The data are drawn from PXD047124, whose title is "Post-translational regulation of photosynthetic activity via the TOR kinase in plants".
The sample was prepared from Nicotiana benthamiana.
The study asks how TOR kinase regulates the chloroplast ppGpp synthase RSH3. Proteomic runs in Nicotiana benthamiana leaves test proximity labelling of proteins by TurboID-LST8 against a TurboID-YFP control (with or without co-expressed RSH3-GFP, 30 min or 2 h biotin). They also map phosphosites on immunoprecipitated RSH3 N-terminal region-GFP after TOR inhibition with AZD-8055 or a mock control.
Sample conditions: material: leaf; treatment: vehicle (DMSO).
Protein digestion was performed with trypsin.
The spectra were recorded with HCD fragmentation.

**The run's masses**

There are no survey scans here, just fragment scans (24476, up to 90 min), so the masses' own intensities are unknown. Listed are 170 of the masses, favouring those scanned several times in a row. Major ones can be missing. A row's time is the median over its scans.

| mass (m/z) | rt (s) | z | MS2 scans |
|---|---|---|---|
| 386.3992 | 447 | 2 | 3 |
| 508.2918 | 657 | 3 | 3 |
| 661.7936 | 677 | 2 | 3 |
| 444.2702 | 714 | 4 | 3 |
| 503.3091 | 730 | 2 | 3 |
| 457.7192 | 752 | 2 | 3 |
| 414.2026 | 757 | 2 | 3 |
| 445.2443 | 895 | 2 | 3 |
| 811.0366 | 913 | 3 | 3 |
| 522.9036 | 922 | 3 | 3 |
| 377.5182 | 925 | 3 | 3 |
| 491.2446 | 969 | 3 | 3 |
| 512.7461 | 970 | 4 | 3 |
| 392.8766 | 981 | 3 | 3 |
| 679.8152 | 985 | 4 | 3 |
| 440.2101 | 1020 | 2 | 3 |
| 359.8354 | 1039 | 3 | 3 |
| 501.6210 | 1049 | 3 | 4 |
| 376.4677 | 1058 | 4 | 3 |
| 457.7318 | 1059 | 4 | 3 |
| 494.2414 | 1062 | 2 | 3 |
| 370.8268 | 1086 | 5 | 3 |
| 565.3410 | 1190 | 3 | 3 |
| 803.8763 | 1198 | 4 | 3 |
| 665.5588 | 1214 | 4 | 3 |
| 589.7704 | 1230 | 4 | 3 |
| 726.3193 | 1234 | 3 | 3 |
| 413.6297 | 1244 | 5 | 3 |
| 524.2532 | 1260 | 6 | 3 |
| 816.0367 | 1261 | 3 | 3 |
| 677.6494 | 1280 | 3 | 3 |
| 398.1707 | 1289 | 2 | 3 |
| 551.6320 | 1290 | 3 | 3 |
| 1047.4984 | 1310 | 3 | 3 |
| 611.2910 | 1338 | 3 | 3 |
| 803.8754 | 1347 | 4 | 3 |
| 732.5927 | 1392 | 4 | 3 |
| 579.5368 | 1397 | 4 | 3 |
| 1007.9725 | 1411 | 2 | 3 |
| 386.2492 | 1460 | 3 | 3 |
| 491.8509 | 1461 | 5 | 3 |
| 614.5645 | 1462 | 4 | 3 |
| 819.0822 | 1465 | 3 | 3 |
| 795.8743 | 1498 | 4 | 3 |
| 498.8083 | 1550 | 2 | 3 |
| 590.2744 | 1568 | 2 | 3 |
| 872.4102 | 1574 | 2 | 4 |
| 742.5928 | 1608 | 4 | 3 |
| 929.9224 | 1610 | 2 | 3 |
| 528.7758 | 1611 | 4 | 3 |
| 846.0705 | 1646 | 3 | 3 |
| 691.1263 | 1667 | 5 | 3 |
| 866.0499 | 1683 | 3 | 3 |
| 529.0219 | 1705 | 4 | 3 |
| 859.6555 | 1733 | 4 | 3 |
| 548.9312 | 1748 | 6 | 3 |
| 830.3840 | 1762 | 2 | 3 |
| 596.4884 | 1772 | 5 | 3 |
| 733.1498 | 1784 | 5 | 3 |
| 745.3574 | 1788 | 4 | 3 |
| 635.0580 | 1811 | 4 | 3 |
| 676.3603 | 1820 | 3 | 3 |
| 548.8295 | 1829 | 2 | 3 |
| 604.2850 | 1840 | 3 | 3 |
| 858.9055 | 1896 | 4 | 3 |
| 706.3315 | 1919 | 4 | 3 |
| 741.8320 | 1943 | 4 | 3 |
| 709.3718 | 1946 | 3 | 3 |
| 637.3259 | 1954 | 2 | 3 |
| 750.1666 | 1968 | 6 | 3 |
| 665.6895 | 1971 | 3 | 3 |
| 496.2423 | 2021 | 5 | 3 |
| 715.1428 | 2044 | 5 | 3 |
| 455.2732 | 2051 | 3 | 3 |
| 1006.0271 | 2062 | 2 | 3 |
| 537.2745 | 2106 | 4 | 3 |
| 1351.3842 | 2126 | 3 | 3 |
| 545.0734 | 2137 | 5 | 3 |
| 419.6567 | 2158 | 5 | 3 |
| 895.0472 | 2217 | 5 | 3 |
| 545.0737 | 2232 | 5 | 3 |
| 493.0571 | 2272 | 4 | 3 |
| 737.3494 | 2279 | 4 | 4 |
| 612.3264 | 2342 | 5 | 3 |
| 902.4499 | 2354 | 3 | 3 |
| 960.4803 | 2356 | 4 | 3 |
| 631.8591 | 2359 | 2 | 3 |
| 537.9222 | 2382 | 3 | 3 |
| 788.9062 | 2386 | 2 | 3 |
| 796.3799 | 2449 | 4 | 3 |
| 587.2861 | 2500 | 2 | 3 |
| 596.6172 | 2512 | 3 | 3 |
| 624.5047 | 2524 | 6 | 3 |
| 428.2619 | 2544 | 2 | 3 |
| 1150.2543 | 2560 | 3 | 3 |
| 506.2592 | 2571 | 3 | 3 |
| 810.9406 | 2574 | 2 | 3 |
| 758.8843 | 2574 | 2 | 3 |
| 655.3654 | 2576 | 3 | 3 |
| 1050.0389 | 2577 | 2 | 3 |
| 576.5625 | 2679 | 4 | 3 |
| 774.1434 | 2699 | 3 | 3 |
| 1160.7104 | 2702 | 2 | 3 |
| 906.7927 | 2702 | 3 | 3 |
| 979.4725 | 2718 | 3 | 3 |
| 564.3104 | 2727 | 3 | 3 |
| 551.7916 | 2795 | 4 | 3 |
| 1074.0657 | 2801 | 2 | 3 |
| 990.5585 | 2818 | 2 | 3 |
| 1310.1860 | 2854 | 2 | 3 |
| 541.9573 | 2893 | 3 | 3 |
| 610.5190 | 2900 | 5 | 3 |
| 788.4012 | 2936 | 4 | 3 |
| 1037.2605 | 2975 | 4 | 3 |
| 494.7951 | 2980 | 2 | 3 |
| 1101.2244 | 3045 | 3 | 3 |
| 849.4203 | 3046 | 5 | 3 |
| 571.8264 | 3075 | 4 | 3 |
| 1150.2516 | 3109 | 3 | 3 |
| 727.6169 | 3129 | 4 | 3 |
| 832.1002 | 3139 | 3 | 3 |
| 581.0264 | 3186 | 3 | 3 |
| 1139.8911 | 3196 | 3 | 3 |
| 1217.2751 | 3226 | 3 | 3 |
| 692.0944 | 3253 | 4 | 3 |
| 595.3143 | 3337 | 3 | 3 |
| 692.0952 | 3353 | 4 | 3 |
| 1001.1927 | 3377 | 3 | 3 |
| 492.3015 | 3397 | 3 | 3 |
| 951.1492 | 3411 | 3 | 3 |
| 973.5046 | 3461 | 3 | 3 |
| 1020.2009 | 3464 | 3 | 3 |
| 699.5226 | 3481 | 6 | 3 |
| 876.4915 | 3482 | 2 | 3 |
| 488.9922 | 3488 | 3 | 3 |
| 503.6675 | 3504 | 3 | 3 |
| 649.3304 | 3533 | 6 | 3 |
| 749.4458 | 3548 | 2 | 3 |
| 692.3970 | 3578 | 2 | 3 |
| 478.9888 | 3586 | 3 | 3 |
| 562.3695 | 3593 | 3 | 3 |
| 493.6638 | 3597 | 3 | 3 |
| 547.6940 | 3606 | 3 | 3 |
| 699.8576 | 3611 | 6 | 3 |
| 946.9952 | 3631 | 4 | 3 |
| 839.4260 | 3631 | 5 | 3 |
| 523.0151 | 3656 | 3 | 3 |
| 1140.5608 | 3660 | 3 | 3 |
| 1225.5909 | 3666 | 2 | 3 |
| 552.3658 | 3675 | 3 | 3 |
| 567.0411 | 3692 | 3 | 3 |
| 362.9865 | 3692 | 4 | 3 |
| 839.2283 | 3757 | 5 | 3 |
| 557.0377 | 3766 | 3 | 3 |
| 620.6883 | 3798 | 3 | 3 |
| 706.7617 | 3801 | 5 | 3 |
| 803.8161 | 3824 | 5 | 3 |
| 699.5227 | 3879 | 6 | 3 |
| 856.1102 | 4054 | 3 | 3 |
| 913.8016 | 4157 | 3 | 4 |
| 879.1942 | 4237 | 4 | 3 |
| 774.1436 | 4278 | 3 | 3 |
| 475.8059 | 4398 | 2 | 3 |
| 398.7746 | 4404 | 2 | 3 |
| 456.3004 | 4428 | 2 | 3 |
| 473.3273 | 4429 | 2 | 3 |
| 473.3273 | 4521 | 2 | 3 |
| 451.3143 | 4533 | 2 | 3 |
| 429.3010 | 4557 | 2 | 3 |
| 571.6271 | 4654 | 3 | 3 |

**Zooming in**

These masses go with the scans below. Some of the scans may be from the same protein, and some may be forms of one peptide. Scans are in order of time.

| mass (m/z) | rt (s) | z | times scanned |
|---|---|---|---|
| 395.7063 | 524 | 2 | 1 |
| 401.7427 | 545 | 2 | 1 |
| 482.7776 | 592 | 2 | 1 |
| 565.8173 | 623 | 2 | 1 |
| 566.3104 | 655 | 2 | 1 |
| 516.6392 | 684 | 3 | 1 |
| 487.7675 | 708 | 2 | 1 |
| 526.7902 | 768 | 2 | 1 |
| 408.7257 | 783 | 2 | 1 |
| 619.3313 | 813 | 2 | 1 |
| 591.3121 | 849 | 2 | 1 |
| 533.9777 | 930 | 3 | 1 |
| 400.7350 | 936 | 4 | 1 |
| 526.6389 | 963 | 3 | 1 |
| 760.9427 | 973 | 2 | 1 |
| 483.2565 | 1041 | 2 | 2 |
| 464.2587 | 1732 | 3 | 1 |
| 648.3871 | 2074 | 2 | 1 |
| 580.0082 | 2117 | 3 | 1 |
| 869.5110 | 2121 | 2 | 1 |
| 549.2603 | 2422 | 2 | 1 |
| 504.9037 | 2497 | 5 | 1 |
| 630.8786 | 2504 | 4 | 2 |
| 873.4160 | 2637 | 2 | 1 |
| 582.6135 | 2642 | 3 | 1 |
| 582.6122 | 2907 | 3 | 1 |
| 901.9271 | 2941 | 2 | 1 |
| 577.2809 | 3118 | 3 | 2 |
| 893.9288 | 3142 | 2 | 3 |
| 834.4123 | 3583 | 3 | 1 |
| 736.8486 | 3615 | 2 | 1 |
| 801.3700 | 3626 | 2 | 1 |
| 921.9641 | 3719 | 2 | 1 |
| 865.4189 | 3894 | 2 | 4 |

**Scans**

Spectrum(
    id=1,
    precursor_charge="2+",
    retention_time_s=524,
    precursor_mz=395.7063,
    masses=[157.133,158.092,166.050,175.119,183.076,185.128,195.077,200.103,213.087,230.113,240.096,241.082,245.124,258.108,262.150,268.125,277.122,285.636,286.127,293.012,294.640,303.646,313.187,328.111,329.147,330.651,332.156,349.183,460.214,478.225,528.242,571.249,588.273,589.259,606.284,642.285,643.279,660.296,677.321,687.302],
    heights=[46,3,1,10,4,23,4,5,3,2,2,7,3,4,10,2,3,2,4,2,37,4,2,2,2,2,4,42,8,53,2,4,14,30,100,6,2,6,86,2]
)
Suggested sequence: LAQESSR
How sure: 0.99
Source protein: Histone H2B (H2b, A2IBL2, Nicotiana benthamiana)
Ion assignments:
157.133,a_2
158.092,y_1-NH3
175.119,y_1
185.128,b_2
200.103,internal-AQ
230.113,internal-QE-CO
240.096,internal-QE-H2O
245.124,y_2-NH3
258.108,internal-QE
262.150,y_2
294.640,y_5-H2O++
303.646,y_5++
313.187,b_3
329.147,internal-AQE
330.651,y_6-NH3++
332.156,y_3-NH3
349.183,y_3
460.214,y_4-H2O
478.225,y_4
588.273,y_5-H2O
589.259,y_5-NH3
606.284,y_5
660.296,y_6-NH3
677.321,y_6

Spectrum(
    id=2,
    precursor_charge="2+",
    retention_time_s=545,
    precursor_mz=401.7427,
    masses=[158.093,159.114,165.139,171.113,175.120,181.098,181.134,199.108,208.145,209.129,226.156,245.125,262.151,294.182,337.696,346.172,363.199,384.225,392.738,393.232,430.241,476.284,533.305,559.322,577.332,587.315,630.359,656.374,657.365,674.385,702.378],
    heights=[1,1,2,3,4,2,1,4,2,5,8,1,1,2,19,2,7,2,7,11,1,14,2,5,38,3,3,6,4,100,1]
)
Suggested sequence: KPTITSR
How sure: 0.99
Source protein: Histone H2B (H2b, A2IBL2, Nicotiana benthamiana)
Ion assignments:
158.093,y_1-NH3
171.113,internal-PT-CO
175.120,y_1
181.098,internal-PT-H2O
199.108,internal-PT
208.145,b_2-H2O
209.129,b_2-NH3
226.156,b_2
245.125,y_2-NH3
262.151,y_2
337.696,y_6++
346.172,y_3-NH3
363.199,y_3
392.738,parent-H2O++
393.232,parent-NH3++
476.284,y_4
559.322,y_5-H2O
577.332,y_5
656.374,y_6-H2O
657.365,y_6-NH3
674.385,y_6

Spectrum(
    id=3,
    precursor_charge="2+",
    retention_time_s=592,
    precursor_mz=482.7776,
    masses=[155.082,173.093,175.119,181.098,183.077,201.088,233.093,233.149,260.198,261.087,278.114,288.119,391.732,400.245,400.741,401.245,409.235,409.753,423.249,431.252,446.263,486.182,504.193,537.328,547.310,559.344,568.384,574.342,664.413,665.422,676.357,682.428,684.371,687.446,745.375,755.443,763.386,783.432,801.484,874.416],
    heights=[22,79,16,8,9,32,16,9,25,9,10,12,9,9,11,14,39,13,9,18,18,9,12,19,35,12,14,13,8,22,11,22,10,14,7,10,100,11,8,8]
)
Suggested sequence: YNKKPTIT
How sure: 0.90
Source protein: Histone H2B (H2b, A2IBL2, Nicotiana benthamiana)
Ion assignments:
233.149,y_2
261.087,b_2-NH3
278.114,b_2
401.245,y_7++
423.249,b_7++
431.252,y_4
559.344,y_5
687.446,y_6
801.484,y_7

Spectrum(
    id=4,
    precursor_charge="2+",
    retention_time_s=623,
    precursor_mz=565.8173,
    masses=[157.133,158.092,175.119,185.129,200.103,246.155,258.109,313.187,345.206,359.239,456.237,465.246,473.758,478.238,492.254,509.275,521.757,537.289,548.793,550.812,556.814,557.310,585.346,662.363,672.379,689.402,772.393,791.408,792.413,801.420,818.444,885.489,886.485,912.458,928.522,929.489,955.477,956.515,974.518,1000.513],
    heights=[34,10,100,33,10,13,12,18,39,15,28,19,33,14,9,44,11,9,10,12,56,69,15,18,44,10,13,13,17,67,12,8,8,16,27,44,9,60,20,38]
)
Against scan 1, this peptide measures about 340.22 Da heavier. The peaks in common include that scan's b_2, b_3 and y_1. Moved by the same mass, divided by the ion's charge: scan 1's y_3 to 689.402 (y_6 here), y_4 to 818.444 (y_7 here), y_5++ to 473.758 (y_8++ here).
Suggested sequence: LAQESSRLAR
How sure: 0.99
Source protein: Histone H2B (H2b, A2IBL2, Nicotiana benthamiana)
Ion assignments:
157.133,a_2
158.092,y_1-NH3
175.119,y_1
185.129,b_2
200.103,internal-AQ
246.155,y_2
258.109,internal-QE
313.187,b_3
345.206,y_6++
359.239,y_3
465.246,y_8-NH3++
473.758,y_8++
509.275,y_9++
556.814,parent-H2O++
557.310,parent-NH3++
585.346,y_5-NH3
672.379,y_6-NH3
689.402,y_6
772.393,b_7
801.420,y_7-NH3
818.444,y_7
928.522,a_9
929.489,y_8-NH3
956.515,b_9
1000.513,y_9-NH3

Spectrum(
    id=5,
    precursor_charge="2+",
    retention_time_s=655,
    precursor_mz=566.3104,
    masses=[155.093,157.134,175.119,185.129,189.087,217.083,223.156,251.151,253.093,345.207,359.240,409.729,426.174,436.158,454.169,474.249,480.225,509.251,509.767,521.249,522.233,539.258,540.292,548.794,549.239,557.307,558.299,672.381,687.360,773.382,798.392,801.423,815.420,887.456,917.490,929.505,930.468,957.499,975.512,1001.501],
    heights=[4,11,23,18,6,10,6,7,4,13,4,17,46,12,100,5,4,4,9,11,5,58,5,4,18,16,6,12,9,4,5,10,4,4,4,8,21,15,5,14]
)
Against scan 4, this peptide measures about 0.99 Da heavier. Shared peaks include scan 4's b_2, y_1, y_3 and y_6++. Shifted by that mass, divided by the ion's charge: scan 4's b_7 to 773.382, b_9 to 957.499, y_8++ to 474.249, y_9++ to 509.767.
Suggested sequence: LAQ(deam)ESSRLAR
How sure: 0.99
Source protein: Histone H2B (H2b, A2IBL2, Nicotiana benthamiana)
Ion assignments:
157.134,a_2
175.119,y_1
185.129,b_2
345.207,y_6++
359.240,y_3
409.729,y_7++
474.249,y_8++
509.767,y_9++
557.307,parent-H2O++
672.381,y_6-NH3
773.382,b_7
801.423,y_7-NH3
929.505,a_9
930.468,y_8-NH3
957.499,b_9
1001.501,y_9-NH3

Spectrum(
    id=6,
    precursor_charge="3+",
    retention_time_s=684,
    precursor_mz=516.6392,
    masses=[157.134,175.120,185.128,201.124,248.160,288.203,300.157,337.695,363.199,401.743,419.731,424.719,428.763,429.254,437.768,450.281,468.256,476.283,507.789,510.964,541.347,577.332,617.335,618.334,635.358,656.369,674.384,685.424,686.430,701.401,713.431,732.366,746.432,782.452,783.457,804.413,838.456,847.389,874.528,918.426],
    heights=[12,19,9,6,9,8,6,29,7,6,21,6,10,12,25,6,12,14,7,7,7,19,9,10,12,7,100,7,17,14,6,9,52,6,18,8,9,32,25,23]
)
Against scan 2, this peptide measures about 745.42 Da heavier. The peaks in common include that scan's y_1, y_3, y_4, y_5, y_6 and y_6++.
Suggested sequence: LARYNKKPTITSR
How sure: 0.99
Source protein: Histone H2B (H2b, A2IBL2, Nicotiana benthamiana)
Ion assignments:
157.134,a_2
175.120,y_1
185.128,b_2
337.695,y_6++
363.199,y_3
401.743,y_7++
428.763,b_7-H2O++
429.254,b_7-NH3++
437.768,b_7++
476.283,y_4
510.964,parent-NH3+++
577.332,y_5
618.334,b_5
656.369,y_6-H2O
674.384,y_6
746.432,b_6
874.528,b_7

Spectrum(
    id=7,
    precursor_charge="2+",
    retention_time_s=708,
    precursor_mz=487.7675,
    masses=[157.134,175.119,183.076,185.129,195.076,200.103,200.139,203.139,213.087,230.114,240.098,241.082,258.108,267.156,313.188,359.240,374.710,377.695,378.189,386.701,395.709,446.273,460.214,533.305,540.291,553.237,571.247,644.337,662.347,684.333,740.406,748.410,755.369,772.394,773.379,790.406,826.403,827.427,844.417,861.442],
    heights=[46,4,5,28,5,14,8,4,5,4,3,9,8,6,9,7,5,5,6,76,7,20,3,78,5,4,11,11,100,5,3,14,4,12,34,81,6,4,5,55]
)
Against scan 4, the neutral mass is about 156.10 Da lighter. The peaks in common include that scan's b_2, b_3 and b_7. Moved by the same mass, divided by the ion's charge: scan 4's y_3 to 203.139 (y_2 here), y_6 to 533.305 (y_5 here), y_6++ to 267.156 (y_5++ here), y_7 to 662.347 (y_6 here), y_8++ to 395.709 (y_7++ here).
Suggested sequence: LAQESSRLA
How sure: 0.99
Source protein: Histone H2B (H2b, A2IBL2, Nicotiana benthamiana)
Ion assignments:
157.134,a_2
185.129,b_2
200.103,internal-AQ
203.139,y_2
230.114,internal-QE-CO
240.098,internal-QE-H2O
258.108,internal-QE
267.156,y_5++
313.188,b_3
359.240,y_3
377.695,b_7-H2O++
378.189,b_7-NH3++
386.701,b_7++
395.709,y_7++
446.273,y_4
460.214,internal-ESSR
533.305,y_5
644.337,y_6-H2O
662.347,y_6
755.369,b_7-NH3
772.394,b_7
773.379,y_7-NH3
790.406,y_7
844.417,y_8-NH3
861.442,y_8

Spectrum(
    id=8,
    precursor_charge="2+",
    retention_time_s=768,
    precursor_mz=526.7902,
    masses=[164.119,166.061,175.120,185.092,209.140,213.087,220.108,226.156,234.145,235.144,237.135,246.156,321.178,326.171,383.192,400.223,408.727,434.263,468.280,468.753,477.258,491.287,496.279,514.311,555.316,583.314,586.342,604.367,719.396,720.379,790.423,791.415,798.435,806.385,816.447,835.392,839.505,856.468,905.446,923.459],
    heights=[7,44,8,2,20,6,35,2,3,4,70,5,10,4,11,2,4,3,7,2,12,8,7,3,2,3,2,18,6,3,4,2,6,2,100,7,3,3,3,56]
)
Suggested sequence: VHPDIGISSK
How sure: 0.99
Source protein: Histone H2B (H2b, A2IBL2, Nicotiana benthamiana)
Ion assignments:
185.092,internal-PD-CO
209.140,a_2
213.087,internal-PD
234.145,y_2
237.135,b_2
321.178,y_3
326.171,internal-PDI
383.192,internal-PDIG
408.727,y_8++
434.263,y_4
477.258,y_9++
491.287,y_5
496.279,internal-PDIGI
583.314,internal-PDIGIS
604.367,y_6
719.396,y_7
798.435,y_8-H2O
816.447,y_8

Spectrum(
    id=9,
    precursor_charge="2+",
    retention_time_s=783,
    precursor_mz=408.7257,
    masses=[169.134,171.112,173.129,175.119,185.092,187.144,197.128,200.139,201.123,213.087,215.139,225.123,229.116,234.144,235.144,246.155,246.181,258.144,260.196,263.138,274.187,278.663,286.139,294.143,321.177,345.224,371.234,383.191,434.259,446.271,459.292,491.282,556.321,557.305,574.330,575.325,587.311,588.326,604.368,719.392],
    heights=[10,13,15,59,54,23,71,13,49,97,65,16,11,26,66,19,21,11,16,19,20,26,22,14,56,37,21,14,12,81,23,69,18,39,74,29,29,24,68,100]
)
Relative to scan 8, the neutral mass is about 236.13 Da lighter. Shared peaks include scan 8's y_2, y_3, y_4, y_5, y_6 and y_7.
Suggested sequence: PDIGISSK
How sure: 0.99
Source protein: Histone H2B (H2b, A2IBL2, Nicotiana benthamiana)
Ion assignments:
185.092,a_2
213.087,b_2
234.144,y_2
258.144,internal-GIS
286.139,internal-DIG
321.177,y_3
383.191,b_4
434.259,y_4
491.282,y_5
604.368,y_6
719.392,y_7

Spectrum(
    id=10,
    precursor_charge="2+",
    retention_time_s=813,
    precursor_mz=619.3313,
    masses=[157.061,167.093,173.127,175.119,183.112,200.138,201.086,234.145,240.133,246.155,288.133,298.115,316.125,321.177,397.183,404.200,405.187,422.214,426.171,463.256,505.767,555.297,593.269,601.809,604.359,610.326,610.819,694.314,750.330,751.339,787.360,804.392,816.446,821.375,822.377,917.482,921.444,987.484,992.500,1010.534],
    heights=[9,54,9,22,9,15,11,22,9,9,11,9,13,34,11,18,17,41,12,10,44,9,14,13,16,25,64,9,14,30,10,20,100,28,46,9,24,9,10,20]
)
Against scan 8, the neutral mass is about 185.08 Da heavier. Recurring here: that scan's y_2, y_3, y_6 and y_8. Moved by the same mass: scan 8's b_2 to 422.214 (b_3 here).
Suggested sequence: QVH(cam)PDIGISSK
How sure: 0.90
Source protein: Histone H2B (H2b, A2IBL2, Nicotiana benthamiana)
Ion assignments:
200.138,a_2
234.145,y_2
321.177,y_3
404.200,b_3-H2O
405.187,b_3-NH3
422.214,b_3
505.767,y_9++
555.297,y_10++
604.359,y_6
610.326,parent-H2O++
610.819,parent-NH3++
804.392,b_7
816.446,y_8
917.482,b_8
987.484,b_9-NH3
1010.534,y_9

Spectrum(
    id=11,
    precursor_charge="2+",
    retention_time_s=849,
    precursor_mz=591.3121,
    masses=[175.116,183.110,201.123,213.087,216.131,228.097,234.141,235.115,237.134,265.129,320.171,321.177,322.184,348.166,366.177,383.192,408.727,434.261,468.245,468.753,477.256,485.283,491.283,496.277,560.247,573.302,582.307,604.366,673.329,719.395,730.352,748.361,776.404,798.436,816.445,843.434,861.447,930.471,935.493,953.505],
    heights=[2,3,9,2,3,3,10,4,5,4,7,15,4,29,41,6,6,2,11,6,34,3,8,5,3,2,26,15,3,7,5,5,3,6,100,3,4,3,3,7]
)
Against scan 10, this peptide measures about 56.04 Da lighter. Shared peaks include scan 10's y_3, y_6 and y_8. Moved by the same mass: scan 10's b_3 to 366.177, b_7 to 748.361, b_8 to 861.447.
Suggested sequence: Q(deam)VHPDIGISSK
How sure: 0.99
Source protein: Histone H2B (H2b, A2IBL2, Nicotiana benthamiana)
Ion assignments:
201.123,a_2
213.087,internal-PD
237.134,internal-VH
321.177,y_3
348.166,b_3-H2O
366.177,b_3
383.192,internal-PDIG
408.727,y_8++
434.261,y_4
477.256,y_9++
491.283,y_5
496.277,internal-PDIGI
560.247,b_5-H2O
582.307,parent-H2O++
604.366,y_6
673.329,b_6-H2O
719.395,y_7
730.352,b_7-H2O
748.361,b_7
798.436,y_8-H2O
816.445,y_8
843.434,b_8-H2O
861.447,b_8
930.471,b_9-H2O
935.493,y_9-H2O
953.505,y_9

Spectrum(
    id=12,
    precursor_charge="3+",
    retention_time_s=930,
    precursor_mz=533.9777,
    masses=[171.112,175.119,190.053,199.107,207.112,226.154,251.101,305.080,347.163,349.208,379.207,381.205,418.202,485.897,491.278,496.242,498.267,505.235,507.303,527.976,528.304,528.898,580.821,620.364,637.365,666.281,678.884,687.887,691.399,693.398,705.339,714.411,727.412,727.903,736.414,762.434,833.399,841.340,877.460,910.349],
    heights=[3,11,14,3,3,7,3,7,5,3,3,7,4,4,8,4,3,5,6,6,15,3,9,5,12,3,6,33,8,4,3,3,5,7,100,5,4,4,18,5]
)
Against scan 2, the neutral mass is about 797.44 Da heavier. Recurring here: that scan's b_2 and y_1. Moved by the same mass, divided by the ion's charge: that scan's y_6++ to 736.414 (y_13++ here).
Suggested sequence: KPTITSREIQTAVR
How sure: 0.90
Source protein: Histone H2B (H2b, A2IBL2, Nicotiana benthamiana)
Ion assignments:
171.112,internal-AV
175.119,y_1
199.107,internal-PT
226.154,b_2
491.278,y_13+++
527.976,parent-H2O+++
528.304,parent-NH3+++
580.821,y_10++
637.365,y_11++
678.884,y_12-H2O++
687.887,y_12++
727.412,y_13-H2O++
727.903,y_13-NH3++
736.414,y_13++

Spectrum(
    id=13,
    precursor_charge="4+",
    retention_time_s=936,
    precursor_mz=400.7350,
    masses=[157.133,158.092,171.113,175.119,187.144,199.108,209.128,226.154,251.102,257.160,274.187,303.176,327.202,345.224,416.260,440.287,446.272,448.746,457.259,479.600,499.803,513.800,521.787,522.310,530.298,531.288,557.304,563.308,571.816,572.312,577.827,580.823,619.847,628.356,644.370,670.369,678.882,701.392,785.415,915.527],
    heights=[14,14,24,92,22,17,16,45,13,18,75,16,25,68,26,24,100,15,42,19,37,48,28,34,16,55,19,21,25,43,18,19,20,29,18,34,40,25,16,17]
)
The same neutral mass as scan 12, at another charge and at about the same time. The peaks in common include that scan's b_2, y_1 and y_10++.
Suggested sequence: KPTITSREIQTAVR
How sure: 0.99
Source protein: Histone H2B (H2b, A2IBL2, Nicotiana benthamiana)
Ion assignments:
158.092,y_1-NH3
171.113,internal-AV
175.119,y_1
199.108,internal-PT
209.128,b_2-NH3
226.154,b_2
257.160,y_2-NH3
274.187,y_2
327.202,b_3
345.224,y_3
440.287,b_4
446.272,y_4
448.746,b_8-NH3++
457.259,b_8++
513.800,b_9++
521.787,y_9-NH3++
530.298,y_9++
557.304,y_5-NH3
571.816,y_10-H2O++
572.312,y_10-NH3++
577.827,b_10++
580.823,y_10++
678.882,y_12-H2O++

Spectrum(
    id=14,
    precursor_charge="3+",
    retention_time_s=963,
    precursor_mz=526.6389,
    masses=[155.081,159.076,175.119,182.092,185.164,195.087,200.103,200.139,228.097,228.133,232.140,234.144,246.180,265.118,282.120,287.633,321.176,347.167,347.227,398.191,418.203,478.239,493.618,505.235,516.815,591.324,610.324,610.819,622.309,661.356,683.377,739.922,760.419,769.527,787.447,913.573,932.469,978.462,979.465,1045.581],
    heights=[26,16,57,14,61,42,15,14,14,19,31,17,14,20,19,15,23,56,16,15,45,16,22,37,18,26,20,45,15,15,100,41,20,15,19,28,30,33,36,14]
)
Suggested sequence: VLKQVH(cam)PDIGISSK
How sure: 0.25
Other candidates: VLK(cam)QVHPDIGISSK (prob. 0.05); VLKQVHPD(cam)IGISSK (prob. 0.05); anything else (prob. 0.65)
Source protein: Histone H2B (H2b, A2IBL2, Nicotiana benthamiana), if the peptide is right
Ion assignments, assuming the first:
185.164,a_2
234.144,y_2
321.176,y_3
493.618,y_13+++
610.324,y_11-H2O++
610.819,y_11-NH3++
683.377,y_12++
739.922,y_13++

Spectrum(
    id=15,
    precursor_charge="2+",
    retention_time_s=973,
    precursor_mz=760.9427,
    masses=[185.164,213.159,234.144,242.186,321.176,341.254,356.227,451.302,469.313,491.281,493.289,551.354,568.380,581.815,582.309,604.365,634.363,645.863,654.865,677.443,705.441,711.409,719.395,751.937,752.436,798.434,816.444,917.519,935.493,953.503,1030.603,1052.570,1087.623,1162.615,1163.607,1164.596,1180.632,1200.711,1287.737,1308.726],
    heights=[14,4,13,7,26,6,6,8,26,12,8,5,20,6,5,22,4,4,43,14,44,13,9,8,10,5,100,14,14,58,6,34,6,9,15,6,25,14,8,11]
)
Relative to scan 10, the neutral mass is about 283.22 Da heavier. The peaks in common include scan 10's y_2, y_3, y_6 and y_8. Shifted by that mass: that scan's b_3 to 705.441 (b_6 here), b_7 to 1087.623 (b_10 here), b_8 to 1200.711 (b_11 here).
Suggested sequence: VLKQVHPDIGISSK
How sure: 0.99
Source protein: Histone H2B (H2b, A2IBL2, Nicotiana benthamiana)
Ion assignments:
185.164,a_2
213.159,b_2
234.144,y_2
242.186,internal-LK
321.176,y_3
341.254,b_3
356.227,internal-KQV
451.302,b_4-H2O
469.313,b_4
491.281,y_5
493.289,internal-KQVH
551.354,b_5-NH3
568.380,b_5
581.815,y_11-H2O++
582.309,y_11-NH3++
604.365,y_6
645.863,y_12-H2O++
654.865,y_12++
677.443,a_6
705.441,b_6
711.409,y_13++
719.395,y_7
751.937,parent-H2O++
752.436,parent-NH3++
798.434,y_8-H2O
816.444,y_8
917.519,b_8
935.493,y_9-H2O
953.503,y_9
1030.603,b_9
1052.570,y_10
1087.623,b_10
1162.615,y_11-H2O
1163.607,y_11-NH3
1180.632,y_11
1200.711,b_11
1287.737,b_12
1308.726,y_12

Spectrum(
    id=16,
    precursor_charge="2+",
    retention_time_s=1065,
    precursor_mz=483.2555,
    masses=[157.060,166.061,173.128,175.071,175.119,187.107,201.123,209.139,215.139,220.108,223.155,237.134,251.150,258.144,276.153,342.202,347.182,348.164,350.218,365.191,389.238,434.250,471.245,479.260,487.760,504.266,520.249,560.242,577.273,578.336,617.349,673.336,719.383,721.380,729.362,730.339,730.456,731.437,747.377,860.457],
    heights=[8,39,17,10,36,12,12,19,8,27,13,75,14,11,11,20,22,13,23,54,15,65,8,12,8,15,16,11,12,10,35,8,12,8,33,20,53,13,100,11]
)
Suggested sequence: QVHPDIGIS
How sure: 0.99
Source protein: Histone H2B (H2b, A2IBL2, Nicotiana benthamiana)
Ion assignments:
201.123,y_2-H2O
258.144,y_3-H2O
276.153,y_3
347.182,b_3-H2O
348.164,b_3-NH3
365.191,b_3
389.238,y_4
504.266,y_5
560.242,b_5-NH3
577.273,b_5
673.336,b_6-NH3
719.383,a_7
729.362,b_7-H2O
730.339,b_7-NH3
747.377,b_7
860.457,b_8

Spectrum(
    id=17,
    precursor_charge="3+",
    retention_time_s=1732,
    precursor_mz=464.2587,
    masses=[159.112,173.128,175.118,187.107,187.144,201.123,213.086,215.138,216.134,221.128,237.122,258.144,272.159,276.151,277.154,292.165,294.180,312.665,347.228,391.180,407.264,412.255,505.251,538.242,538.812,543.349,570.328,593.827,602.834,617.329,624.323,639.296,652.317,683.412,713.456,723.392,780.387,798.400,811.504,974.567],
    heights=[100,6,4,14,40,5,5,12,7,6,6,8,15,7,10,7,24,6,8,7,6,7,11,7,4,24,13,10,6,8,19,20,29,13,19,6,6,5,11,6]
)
Suggested sequence: SVETYKIYIFK
How sure: 0.99
Source protein: Histone H2B (H2b, A2IBL2, Nicotiana benthamiana)
Ion assignments:
159.112,a_2
187.107,b_2
277.154,y_2-NH3
292.165,internal-YK
294.180,y_2
407.264,y_3
570.328,y_4
593.827,y_9-H2O++
602.834,y_9++
683.412,y_5
811.504,y_6
974.567,y_7

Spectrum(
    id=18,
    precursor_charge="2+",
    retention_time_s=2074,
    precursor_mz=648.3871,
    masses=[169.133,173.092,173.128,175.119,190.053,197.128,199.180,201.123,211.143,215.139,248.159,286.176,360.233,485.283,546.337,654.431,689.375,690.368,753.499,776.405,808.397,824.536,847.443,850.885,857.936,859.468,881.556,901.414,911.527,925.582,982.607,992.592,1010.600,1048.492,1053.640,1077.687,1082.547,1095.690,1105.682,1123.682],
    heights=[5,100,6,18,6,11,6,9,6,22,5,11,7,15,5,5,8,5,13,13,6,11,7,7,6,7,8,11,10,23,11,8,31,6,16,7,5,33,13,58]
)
Suggested sequence: EIQTAVRLVLPG
How sure: 0.99
Source protein: Histone H2B (H2b, A2IBL2, Nicotiana benthamiana)
Ion assignments:
173.092,y_2
211.143,internal-LP
215.139,a_2
286.176,y_3
654.431,y_6
753.499,y_7
824.536,y_8
911.527,b_8
925.582,y_9
982.607,a_9
992.592,b_9-H2O
1010.600,b_9
1053.640,y_10
1095.690,a_10
1123.682,b_10

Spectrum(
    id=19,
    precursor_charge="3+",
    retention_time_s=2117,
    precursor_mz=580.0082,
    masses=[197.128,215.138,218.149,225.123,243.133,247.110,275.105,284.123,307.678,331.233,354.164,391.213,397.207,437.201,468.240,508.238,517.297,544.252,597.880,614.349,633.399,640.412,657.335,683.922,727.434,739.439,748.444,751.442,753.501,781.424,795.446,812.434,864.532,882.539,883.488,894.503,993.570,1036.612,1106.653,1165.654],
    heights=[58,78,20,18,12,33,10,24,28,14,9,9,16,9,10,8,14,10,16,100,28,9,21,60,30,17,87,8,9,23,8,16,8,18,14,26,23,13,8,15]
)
Suggested sequence: EIQ(deam)TAVRLVLPGELAK
How sure: 0.99
Source protein: Histone H2B (H2b, A2IBL2, Nicotiana benthamiana)
Ion assignments:
215.138,a_2
218.149,y_2
225.123,b_2-H2O
243.133,b_2
284.123,internal-PGE
307.678,y_6++
331.233,y_3
354.164,b_3-H2O
391.213,b_7-H2O++
397.207,internal-LPGE
468.240,internal-PGELA
517.297,y_5
597.880,y_11++
614.349,y_6
633.399,y_12++
683.922,y_13++
727.434,y_7
739.439,y_14-H2O++
748.444,y_14++
781.424,b_7-H2O
894.503,b_8-H2O
993.570,b_9-H2O
1106.653,b_10-H2O

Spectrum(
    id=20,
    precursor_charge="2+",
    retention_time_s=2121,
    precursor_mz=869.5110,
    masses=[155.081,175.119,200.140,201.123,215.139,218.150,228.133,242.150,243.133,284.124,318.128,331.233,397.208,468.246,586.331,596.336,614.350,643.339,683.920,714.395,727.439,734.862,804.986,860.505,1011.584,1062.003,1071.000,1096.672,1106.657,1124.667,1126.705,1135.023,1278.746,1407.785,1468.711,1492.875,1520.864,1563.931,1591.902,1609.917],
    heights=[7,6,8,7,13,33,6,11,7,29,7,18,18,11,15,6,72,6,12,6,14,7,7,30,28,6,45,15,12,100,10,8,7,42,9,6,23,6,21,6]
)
Same neutral mass as scan 19, at another charge and at about the same time. Shared peaks include that scan's b_2, y_2, y_3, y_6, y_7 and y_13++.
Suggested sequence: EIQ(deam)TAVRLVLPGELAK
How sure: 0.95
Source protein: Histone H2B (H2b, A2IBL2, Nicotiana benthamiana)
Ion assignments:
155.081,internal-PG
200.140,y_2-H2O
201.123,y_2-NH3
215.139,a_2
218.150,y_2
243.133,b_2
284.124,internal-PGE
331.233,y_3
397.208,internal-LPGE
468.246,internal-PGELA
596.336,y_6-H2O
614.350,y_6
683.920,y_13++
727.439,y_7
804.986,y_15++
860.505,parent-H2O++
1011.584,b_9
1096.672,a_10
1106.657,b_10-H2O
1124.667,b_10
1278.746,b_12
1407.785,b_13
1492.875,a_14
1520.864,b_14
1591.902,b_15

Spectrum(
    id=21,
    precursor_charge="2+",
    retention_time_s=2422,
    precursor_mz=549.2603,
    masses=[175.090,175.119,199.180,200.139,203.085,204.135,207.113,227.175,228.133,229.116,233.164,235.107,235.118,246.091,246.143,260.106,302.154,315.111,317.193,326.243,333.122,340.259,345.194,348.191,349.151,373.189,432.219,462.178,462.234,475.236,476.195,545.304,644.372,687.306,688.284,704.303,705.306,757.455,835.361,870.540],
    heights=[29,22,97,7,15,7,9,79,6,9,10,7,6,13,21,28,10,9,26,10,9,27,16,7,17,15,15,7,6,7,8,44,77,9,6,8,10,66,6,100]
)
Suggested sequence: AMGIMNSFIN
How sure: 0.99
Source protein: Histone H2B (H2b, A2IBL2, Nicotiana benthamiana)
Ion assignments:
175.090,a_2
203.085,b_2
228.133,y_2-H2O
229.116,y_2-NH3
246.143,y_2
260.106,b_3
345.194,a_4
373.189,b_4
462.234,y_4-H2O
688.284,b_7-NH3
705.306,b_7

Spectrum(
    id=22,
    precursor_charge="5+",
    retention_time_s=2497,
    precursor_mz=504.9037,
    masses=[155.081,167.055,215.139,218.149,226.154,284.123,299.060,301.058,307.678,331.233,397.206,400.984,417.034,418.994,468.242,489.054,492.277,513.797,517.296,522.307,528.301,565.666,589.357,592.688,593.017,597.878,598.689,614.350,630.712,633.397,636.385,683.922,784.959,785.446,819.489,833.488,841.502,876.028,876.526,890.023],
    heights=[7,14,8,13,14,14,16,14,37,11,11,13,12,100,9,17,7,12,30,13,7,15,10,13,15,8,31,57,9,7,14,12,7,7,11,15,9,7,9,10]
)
Against scan 20, the neutral mass is about 782.47 Da heavier. Recurring here: that scan's y_2, y_3, y_6 and y_13++.
Suggested sequence: KPTITSREIQTAVRLVLPGELAK
How sure: 0.99
Source protein: Histone H2B (H2b, A2IBL2, Nicotiana benthamiana)
Ion assignments:
155.081,internal-PG
215.139,internal-TI
218.149,y_2
226.154,b_2
284.123,internal-PGE
307.678,y_6++
331.233,y_3
397.206,internal-LPGE
468.242,internal-PGELA
513.797,b_9++
517.296,y_5
565.666,b_15+++
597.878,y_11++
598.689,b_16+++
614.350,y_6
633.397,y_12++
636.385,b_17+++
683.922,y_13++

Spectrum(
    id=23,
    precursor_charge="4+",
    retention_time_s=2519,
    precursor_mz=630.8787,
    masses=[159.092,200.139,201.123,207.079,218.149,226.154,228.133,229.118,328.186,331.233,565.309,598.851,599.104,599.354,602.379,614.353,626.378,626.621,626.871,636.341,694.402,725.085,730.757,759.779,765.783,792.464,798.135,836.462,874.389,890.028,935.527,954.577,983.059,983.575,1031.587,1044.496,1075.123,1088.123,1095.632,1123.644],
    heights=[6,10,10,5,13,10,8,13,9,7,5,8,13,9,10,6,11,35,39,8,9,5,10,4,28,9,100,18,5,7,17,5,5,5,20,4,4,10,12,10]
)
The same neutral mass as scan 22, at another charge and at about the same time. Shared peaks include that scan's b_2, y_2, y_3 and y_6.
Suggested sequence: KPTITSREIQTAVRLVLPGELAK
How sure: 0.90
Source protein: Histone H2B (H2b, A2IBL2, Nicotiana benthamiana)
Ion assignments:
200.139,y_2-H2O
201.123,y_2-NH3
218.149,y_2
226.154,b_2
331.233,y_3
598.851,y_22++++
599.104,y_22++++ isotope
599.354,y_22++++ 2nd isotope
614.353,y_6
626.378,parent-H2O++++
626.621,parent-NH3++++
626.871,parent-NH3++++ isotope
694.402,y_19+++
730.757,b_20+++
765.783,y_21+++
798.135,y_22+++
1095.632,b_20++

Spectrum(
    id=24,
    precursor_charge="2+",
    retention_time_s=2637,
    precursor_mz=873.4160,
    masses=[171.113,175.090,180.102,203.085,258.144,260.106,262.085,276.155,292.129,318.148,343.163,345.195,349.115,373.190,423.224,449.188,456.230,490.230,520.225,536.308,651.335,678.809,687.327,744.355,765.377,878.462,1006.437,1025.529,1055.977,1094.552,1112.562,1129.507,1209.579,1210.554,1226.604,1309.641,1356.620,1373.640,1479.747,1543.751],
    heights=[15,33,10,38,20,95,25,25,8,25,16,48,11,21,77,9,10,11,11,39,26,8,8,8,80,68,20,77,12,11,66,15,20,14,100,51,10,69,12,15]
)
Compared with scan 21, this peptide measures about 648.31 Da heavier. Recurring here: that scan's b_2, b_3 and b_4.
Suggested sequence: AMGIM(ox)NSFINDIFEK
How sure: 0.99
Source protein: Histone H2B (H2b, A2IBL2, Nicotiana benthamiana)
Ion assignments:
171.113,internal-GI
175.090,a_2
203.085,b_2
258.144,y_2-H2O
260.106,b_3
262.085,internal-M(ox)N
276.155,y_2
318.148,internal-GIM(ox)
343.163,internal-IND
345.195,a_4
349.115,internal-M(ox)NS
373.190,b_4
423.224,y_3
449.188,internal-MGIM(ox)
456.230,b_5-CH4SO
490.230,internal-FIND
520.225,b_5
536.308,y_4
651.335,y_5
678.809,y_11-NH3++
687.327,y_11++
765.377,y_6
878.462,y_7
1025.529,y_8
1094.552,y_9-H2O
1112.562,y_9
1209.579,y_10-NH3
1226.604,y_10
1309.641,y_11-CH4SO
1356.620,y_11-NH3
1373.640,y_11
1479.747,y_13-CH4SO
1543.751,y_13

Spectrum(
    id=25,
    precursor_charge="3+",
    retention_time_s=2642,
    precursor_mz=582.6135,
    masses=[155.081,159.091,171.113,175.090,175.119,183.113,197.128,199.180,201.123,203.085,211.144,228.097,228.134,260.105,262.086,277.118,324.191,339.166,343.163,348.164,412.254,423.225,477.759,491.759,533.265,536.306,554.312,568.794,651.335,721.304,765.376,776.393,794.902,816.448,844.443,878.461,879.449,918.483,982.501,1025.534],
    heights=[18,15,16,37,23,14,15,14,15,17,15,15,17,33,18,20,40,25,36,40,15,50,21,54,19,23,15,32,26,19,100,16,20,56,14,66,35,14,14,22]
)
The same neutral mass as scan 24, in a different charge state and at about the same time. Recurring here: scan 24's b_2, b_3, y_3, y_4, y_5, y_6, y_7 and y_8.
Suggested sequence: AMGIM(ox)NSFINDIFEK
How sure: 0.99
Source protein: Histone H2B (H2b, A2IBL2, Nicotiana benthamiana)
Ion assignments:
175.090,a_2
203.085,b_2
260.105,b_3
343.163,internal-IND
423.225,y_3
536.306,y_4
651.335,y_5
721.304,b_7
765.376,y_6
878.461,y_7
1025.534,y_8

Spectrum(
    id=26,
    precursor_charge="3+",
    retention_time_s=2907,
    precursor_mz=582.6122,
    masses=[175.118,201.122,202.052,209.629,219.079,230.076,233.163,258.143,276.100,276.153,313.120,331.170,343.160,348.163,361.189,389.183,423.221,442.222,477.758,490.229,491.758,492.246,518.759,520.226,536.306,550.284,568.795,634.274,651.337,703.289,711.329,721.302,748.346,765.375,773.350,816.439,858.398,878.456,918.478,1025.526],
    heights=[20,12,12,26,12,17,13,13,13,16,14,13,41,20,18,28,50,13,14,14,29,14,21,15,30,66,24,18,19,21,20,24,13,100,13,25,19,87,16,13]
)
Same neutral mass as scan 24, at another charge, but 5 min later. A modification may sit on another residue here, which would move the fragments between the two sites. Recurring here: scan 24's b_5, y_2, y_3, y_4, y_5, y_6, y_7 and y_8.
Suggested sequence: AM(ox)GIMNSFINDIFEK
How sure: 0.99
Source protein: Histone H2B (H2b, A2IBL2, Nicotiana benthamiana)
Ion assignments:
219.079,b_2
230.076,internal-ND
258.143,y_2-H2O
276.100,b_3
276.153,y_2
343.160,internal-IND
361.189,a_4
389.183,b_4
423.221,y_3
490.229,internal-FIND
520.226,b_5
536.306,y_4
634.274,b_6
651.337,y_5
703.289,b_7-H2O
721.302,b_7
748.346,y_6-NH3
765.375,y_6
878.456,y_7
1025.526,y_8

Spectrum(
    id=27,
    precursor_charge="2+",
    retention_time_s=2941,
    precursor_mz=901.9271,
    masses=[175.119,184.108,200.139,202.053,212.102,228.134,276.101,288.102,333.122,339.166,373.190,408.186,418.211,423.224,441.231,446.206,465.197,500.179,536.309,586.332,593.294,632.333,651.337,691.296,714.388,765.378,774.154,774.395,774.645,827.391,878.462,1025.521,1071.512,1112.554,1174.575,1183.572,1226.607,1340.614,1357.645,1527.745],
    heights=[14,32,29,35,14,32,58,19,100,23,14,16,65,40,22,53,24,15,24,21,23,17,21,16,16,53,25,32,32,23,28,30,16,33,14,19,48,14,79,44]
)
Relative to scan 25, this peptide measures about 57.02 Da heavier. Shared peaks include that scan's y_3, y_4, y_5, y_6, y_7 and y_8.
Suggested sequence: (cam)-AM(ox)GIMNSFINDIFEK
How sure: 0.85
Other candidates: anything else (prob. 0.15)
Source protein: Histone H2B (H2b, A2IBL2, Nicotiana benthamiana)
Ion assignments:
200.139,internal-IN-CO
212.102,b_2-CH4SO
228.134,internal-IN
276.101,b_2
333.122,b_3
418.211,a_4
423.224,y_3
446.206,b_4
536.309,y_4
651.337,y_5
691.296,b_6
765.378,y_6
878.462,y_7
1025.521,y_8
1112.554,y_9
1226.607,y_10
1340.614,y_11-NH3
1357.645,y_11
1527.745,y_13

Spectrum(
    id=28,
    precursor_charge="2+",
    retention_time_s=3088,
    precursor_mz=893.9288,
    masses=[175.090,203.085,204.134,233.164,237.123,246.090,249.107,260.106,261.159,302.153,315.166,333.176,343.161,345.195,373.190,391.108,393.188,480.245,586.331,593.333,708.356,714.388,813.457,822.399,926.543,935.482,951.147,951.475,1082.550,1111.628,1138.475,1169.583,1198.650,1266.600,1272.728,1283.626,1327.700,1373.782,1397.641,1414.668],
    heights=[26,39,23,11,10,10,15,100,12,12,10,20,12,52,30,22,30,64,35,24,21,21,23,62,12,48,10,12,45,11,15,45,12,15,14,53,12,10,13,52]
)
Against scan 24, the neutral mass is about 41.03 Da heavier. Shared peaks include scan 24's b_2, b_3 and b_4. Shifted by that mass: that scan's y_11 to 1414.668.
Suggested sequence: AMGIMNSFINDIFEK(cam)
How sure: 0.65
Other candidates: AMGIMNSFINDIFE(cam)K (prob. 0.10); anything else (prob. 0.25)
Source protein: Histone H2B (H2b, A2IBL2, Nicotiana benthamiana), if the peptide is right
Ion assignments, assuming the first:
175.090,a_2
203.085,b_2
204.134,y_1
233.164,internal-FI-CO
246.090,internal-MN
260.106,b_3
261.159,internal-FI
302.153,internal-MGI
315.166,y_2-H2O
333.176,y_2
343.161,internal-IND
345.195,a_4
373.190,b_4
480.245,y_3
593.333,y_4
708.356,y_5
822.399,y_6
935.482,y_7
1082.550,y_8
1169.583,y_9
1266.600,y_10-NH3
1283.626,y_10
1397.641,y_11-NH3
1414.668,y_11

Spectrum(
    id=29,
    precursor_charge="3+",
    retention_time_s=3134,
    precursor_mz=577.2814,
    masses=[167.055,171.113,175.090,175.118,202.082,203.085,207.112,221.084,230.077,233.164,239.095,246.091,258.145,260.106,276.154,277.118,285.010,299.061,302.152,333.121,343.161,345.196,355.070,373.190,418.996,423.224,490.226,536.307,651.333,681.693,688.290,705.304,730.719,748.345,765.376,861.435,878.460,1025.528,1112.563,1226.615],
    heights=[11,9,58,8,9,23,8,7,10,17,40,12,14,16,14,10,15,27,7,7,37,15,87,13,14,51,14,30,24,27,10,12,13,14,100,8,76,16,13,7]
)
Compared with scan 26, this peptide measures about 15.99 Da lighter. Recurring here: scan 26's y_2, y_3, y_4, y_5, y_6, y_7 and y_8. Shifted by that mass: that scan's b_2 to 203.085, b_3 to 260.106, b_4 to 373.190, b_7 to 705.304.
Suggested sequence: AMGIMNSFINDIFEK
How sure: 0.99
Source protein: Histone H2B (H2b, A2IBL2, Nicotiana benthamiana)
Ion assignments:
171.113,internal-GI
175.090,a_2
202.082,internal-NS
203.085,b_2
230.077,internal-ND
246.091,internal-MN
258.145,y_2-H2O
260.106,b_3
276.154,y_2
277.118,internal-FE
302.152,internal-MGI
333.121,internal-MNS
343.161,internal-IND
345.196,a_4
373.190,b_4
423.224,y_3
490.226,internal-FIND
536.307,y_4
651.333,y_5
705.304,b_7
748.345,y_6-NH3
765.376,y_6
861.435,y_7-NH3
878.460,y_7
1025.528,y_8
1112.563,y_9

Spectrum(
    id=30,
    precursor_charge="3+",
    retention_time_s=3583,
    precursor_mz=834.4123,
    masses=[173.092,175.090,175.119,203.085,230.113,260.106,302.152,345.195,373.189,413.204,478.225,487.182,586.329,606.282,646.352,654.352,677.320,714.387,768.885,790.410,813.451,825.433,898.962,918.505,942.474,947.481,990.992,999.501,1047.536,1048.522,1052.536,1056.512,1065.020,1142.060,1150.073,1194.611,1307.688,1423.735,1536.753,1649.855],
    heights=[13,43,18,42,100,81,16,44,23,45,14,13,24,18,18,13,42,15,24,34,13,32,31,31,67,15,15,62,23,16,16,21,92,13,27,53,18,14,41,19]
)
Relative to scan 29, the neutral mass is about 771.39 Da heavier. Recurring here: scan 29's b_2, b_3 and b_4. Moved by the same mass: that scan's y_2 to 1047.536 (y_9 here), y_3 to 1194.611 (y_10 here), y_4 to 1307.688 (y_11 here), y_6 to 1536.753 (y_13 here), y_7 to 1649.855 (y_14 here).
Suggested sequence: AMGIMNSFINDIFEKLAQESSR
How sure: 0.99
Source protein: Histone H2B (H2b, A2IBL2, Nicotiana benthamiana)
Ion assignments:
175.090,a_2
175.119,y_1
203.085,b_2
260.106,b_3
302.152,internal-MGI
345.195,a_4
373.189,b_4
478.225,y_4
606.282,y_5
654.352,y_11++
677.320,y_6
768.885,y_13++
790.410,y_7
825.433,y_14++
898.962,y_15++
918.505,y_8
942.474,y_16++
990.992,y_17-NH3++
999.501,y_17++
1047.536,y_9
1056.512,y_18-NH3++
1065.020,y_18++
1150.073,y_20++
1194.611,y_10
1307.688,y_11
1536.753,y_13
1649.855,y_14

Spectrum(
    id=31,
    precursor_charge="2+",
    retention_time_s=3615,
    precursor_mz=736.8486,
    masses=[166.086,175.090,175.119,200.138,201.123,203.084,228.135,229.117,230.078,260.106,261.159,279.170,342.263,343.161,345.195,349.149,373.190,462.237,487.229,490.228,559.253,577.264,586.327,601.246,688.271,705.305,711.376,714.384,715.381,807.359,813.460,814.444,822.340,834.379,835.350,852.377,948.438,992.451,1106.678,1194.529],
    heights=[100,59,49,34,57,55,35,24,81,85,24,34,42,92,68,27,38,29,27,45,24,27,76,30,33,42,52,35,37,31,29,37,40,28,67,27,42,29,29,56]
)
Compared with scan 29, this peptide measures about 257.14 Da lighter. The peaks in common include scan 29's b_2, b_3, b_4 and b_7. Shifted by that mass: scan 29's y_3 to 166.086 (y_1 here), y_4 to 279.170 (y_2 here).
Suggested sequence: AMGIMNSFINDIF
How sure: 0.99
Source protein: Histone H2B (H2b, A2IBL2, Nicotiana benthamiana)
Ion assignments:
166.086,y_1
175.090,a_2
200.138,internal-IN-CO
201.123,internal-DI-CO
203.084,b_2
228.135,internal-IN
229.117,internal-DI
230.078,internal-ND
260.106,b_3
261.159,y_2-H2O
279.170,y_2
343.161,internal-IND
345.195,a_4
349.149,internal-NSF
373.190,b_4
462.237,internal-NSFI
490.228,y_4-H2O
601.246,b_6-NH3
705.305,b_7
835.350,b_8-NH3
852.377,b_8
948.438,b_9-NH3
1194.529,b_11

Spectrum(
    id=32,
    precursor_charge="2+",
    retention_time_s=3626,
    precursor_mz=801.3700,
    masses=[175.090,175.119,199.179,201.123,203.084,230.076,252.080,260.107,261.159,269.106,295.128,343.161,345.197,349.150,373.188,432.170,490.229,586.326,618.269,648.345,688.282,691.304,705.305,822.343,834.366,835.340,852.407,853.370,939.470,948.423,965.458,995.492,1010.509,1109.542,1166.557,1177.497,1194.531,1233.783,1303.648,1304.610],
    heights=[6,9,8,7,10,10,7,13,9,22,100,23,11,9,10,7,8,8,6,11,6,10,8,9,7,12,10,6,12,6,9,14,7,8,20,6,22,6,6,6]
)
Against scan 29, the neutral mass is about 128.10 Da lighter. The peaks in common include that scan's b_2, b_3, b_4 and b_7. Moved by the same mass: scan 29's y_3 to 295.128 (y_2 here).
Suggested sequence: AMGIMNSFINDIFE
How sure: 0.99
Source protein: Histone H2B (H2b, A2IBL2, Nicotiana benthamiana)
Ion assignments:
175.090,a_2
203.084,b_2
230.076,internal-ND
260.107,b_3
261.159,internal-FI
295.128,y_2
343.161,internal-IND
345.197,a_4
349.150,internal-NSF
373.188,b_4
490.229,internal-FIND
618.269,b_6
688.282,b_7-NH3
705.305,b_7
834.366,b_8-H2O
835.340,b_8-NH3
948.423,b_9-NH3
965.458,b_9
1177.497,b_11-NH3
1194.531,b_11

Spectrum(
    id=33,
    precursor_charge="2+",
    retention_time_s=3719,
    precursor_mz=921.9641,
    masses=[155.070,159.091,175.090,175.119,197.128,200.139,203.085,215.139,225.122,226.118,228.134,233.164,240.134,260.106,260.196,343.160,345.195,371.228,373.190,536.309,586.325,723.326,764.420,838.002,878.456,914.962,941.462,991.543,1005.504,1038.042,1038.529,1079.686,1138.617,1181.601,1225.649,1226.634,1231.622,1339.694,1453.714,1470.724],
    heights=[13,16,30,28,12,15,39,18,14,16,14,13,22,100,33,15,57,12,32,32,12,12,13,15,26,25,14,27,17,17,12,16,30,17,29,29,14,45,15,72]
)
Against scan 29, the neutral mass is about 113.09 Da heavier. Recurring here: that scan's b_2, b_3 and b_4. Moved by the same mass: that scan's y_3 to 536.309 (y_4 here), y_5 to 764.420 (y_6 here), y_6 to 878.456 (y_7 here), y_7 to 991.543 (y_8 here), y_8 to 1138.617 (y_9 here).
Suggested sequence: AMGIMNSFINDIFEKL
How sure: 0.99
Source protein: Histone H2B (H2b, A2IBL2, Nicotiana benthamiana)
Ion assignments:
175.090,a_2
200.139,internal-IN-CO
203.085,b_2
228.134,internal-IN
260.106,b_3
260.196,y_2
343.160,internal-IND
345.195,a_4
371.228,y_3-H2O
373.190,b_4
536.309,y_4
764.420,y_6
878.456,y_7
991.543,y_8
1138.617,y_9
1225.649,y_10
1339.694,y_11
1453.714,y_12-NH3
1470.724,y_12

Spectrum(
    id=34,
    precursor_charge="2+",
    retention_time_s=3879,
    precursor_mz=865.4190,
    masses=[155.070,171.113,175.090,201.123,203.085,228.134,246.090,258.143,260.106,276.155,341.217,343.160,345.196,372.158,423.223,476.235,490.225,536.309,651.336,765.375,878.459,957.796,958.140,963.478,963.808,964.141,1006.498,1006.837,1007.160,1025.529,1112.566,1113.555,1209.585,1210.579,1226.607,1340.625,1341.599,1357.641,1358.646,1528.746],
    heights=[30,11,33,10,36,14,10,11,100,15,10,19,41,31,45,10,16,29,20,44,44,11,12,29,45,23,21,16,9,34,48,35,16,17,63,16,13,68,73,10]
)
Same neutral mass as scan 29, at another charge, but 12 min later. Shared peaks include that scan's y_2, y_3, y_4, y_5, y_6, y_7, y_8 and y_9.
Suggested sequence: AMGIMNSFINDIFEK
How sure: 0.99
Source protein: Histone H2B (H2b, A2IBL2, Nicotiana benthamiana)
Ion assignments:
171.113,internal-GI
175.090,a_2
203.085,b_2
228.134,internal-IN
246.090,internal-MN
258.143,y_2-H2O
260.106,b_3
276.155,y_2
343.160,internal-IND
423.223,y_3
490.225,internal-FIND
536.309,y_4
651.336,y_5
765.375,y_6
878.459,y_7
1025.529,y_8
1112.566,y_9
1209.585,y_10-NH3
1210.579,y_10-NH3 isotope
1226.607,y_10
1340.625,y_11-NH3
1357.641,y_11
1358.646,y_11 isotope

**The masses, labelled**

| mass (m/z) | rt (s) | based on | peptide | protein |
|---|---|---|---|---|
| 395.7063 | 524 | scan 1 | LAQESSR | H2b |
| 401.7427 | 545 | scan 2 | KPTITSR | H2b |
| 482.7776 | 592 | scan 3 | YNKKPTIT | H2b |
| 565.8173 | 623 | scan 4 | LAQESSRLAR | H2b |
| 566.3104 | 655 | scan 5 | LAQ(deam)ESSRLAR | H2b |
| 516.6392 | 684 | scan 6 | LARYNKKPTITSR | H2b |
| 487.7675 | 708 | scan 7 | LAQESSRLA | H2b |
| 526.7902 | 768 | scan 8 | VHPDIGISSK | H2b |
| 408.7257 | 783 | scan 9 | PDIGISSK | H2b |
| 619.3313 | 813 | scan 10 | QVH(cam)PDIGISSK | H2b |
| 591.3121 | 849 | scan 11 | Q(deam)VHPDIGISSK | H2b |
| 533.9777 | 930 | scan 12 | KPTITSREIQTAVR | H2b |
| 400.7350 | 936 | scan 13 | KPTITSREIQTAVR | H2b |
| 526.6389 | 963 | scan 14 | VLKQVH(cam)PDIGISSK (only a guess) | H2b, if the peptide is right |
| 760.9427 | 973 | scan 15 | VLKQVHPDIGISSK | H2b |
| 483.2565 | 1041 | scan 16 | QVHPDIGIS | H2b |
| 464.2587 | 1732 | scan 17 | SVETYKIYIFK | H2b |
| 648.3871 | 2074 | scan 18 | EIQTAVRLVLPG | H2b |
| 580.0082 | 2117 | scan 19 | EIQ(deam)TAVRLVLPGELAK | H2b |
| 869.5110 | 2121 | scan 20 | EIQ(deam)TAVRLVLPGELAK | H2b |
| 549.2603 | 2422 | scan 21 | AMGIMNSFIN | H2b |
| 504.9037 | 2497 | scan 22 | KPTITSREIQTAVRLVLPGELAK | H2b |
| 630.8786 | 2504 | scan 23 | KPTITSREIQTAVRLVLPGELAK | H2b |
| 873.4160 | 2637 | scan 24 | AMGIM(ox)NSFINDIFEK | H2b |
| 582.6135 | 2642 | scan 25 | AMGIM(ox)NSFINDIFEK | H2b |
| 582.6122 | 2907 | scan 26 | AM(ox)GIMNSFINDIFEK | H2b |
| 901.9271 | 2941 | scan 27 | (cam)-AM(ox)GIMNSFINDIFEK | H2b |
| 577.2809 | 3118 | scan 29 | AMGIMNSFINDIFEK | H2b |
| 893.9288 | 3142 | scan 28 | AMGIMNSFINDIFEK(cam) (uncertain) | H2b, if the peptide is right |
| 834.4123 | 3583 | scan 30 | AMGIMNSFINDIFEKLAQESSR | H2b |
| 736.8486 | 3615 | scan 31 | AMGIMNSFINDIF | H2b |
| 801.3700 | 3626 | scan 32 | AMGIMNSFINDIFE | H2b |
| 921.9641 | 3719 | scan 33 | AMGIMNSFINDIFEKL | H2b |
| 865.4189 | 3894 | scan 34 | AMGIMNSFINDIFEK | H2b |

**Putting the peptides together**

- Scans 1, 2, 3, 4, 5, 6, 7, 8, 9, 10, 11, 12, 13, 15, 16, 17, 18, 19, 20, 21, 22, 23, 24, 25, 26, 27, 29, 30, 31, 32, 33 and 34: 22 peptides of Histone H2B (H2b, A2IBL2, Nicotiana benthamiana). These scans cover residues 56-131 of its 147 residues. Scans 14 and 28 may belong here too.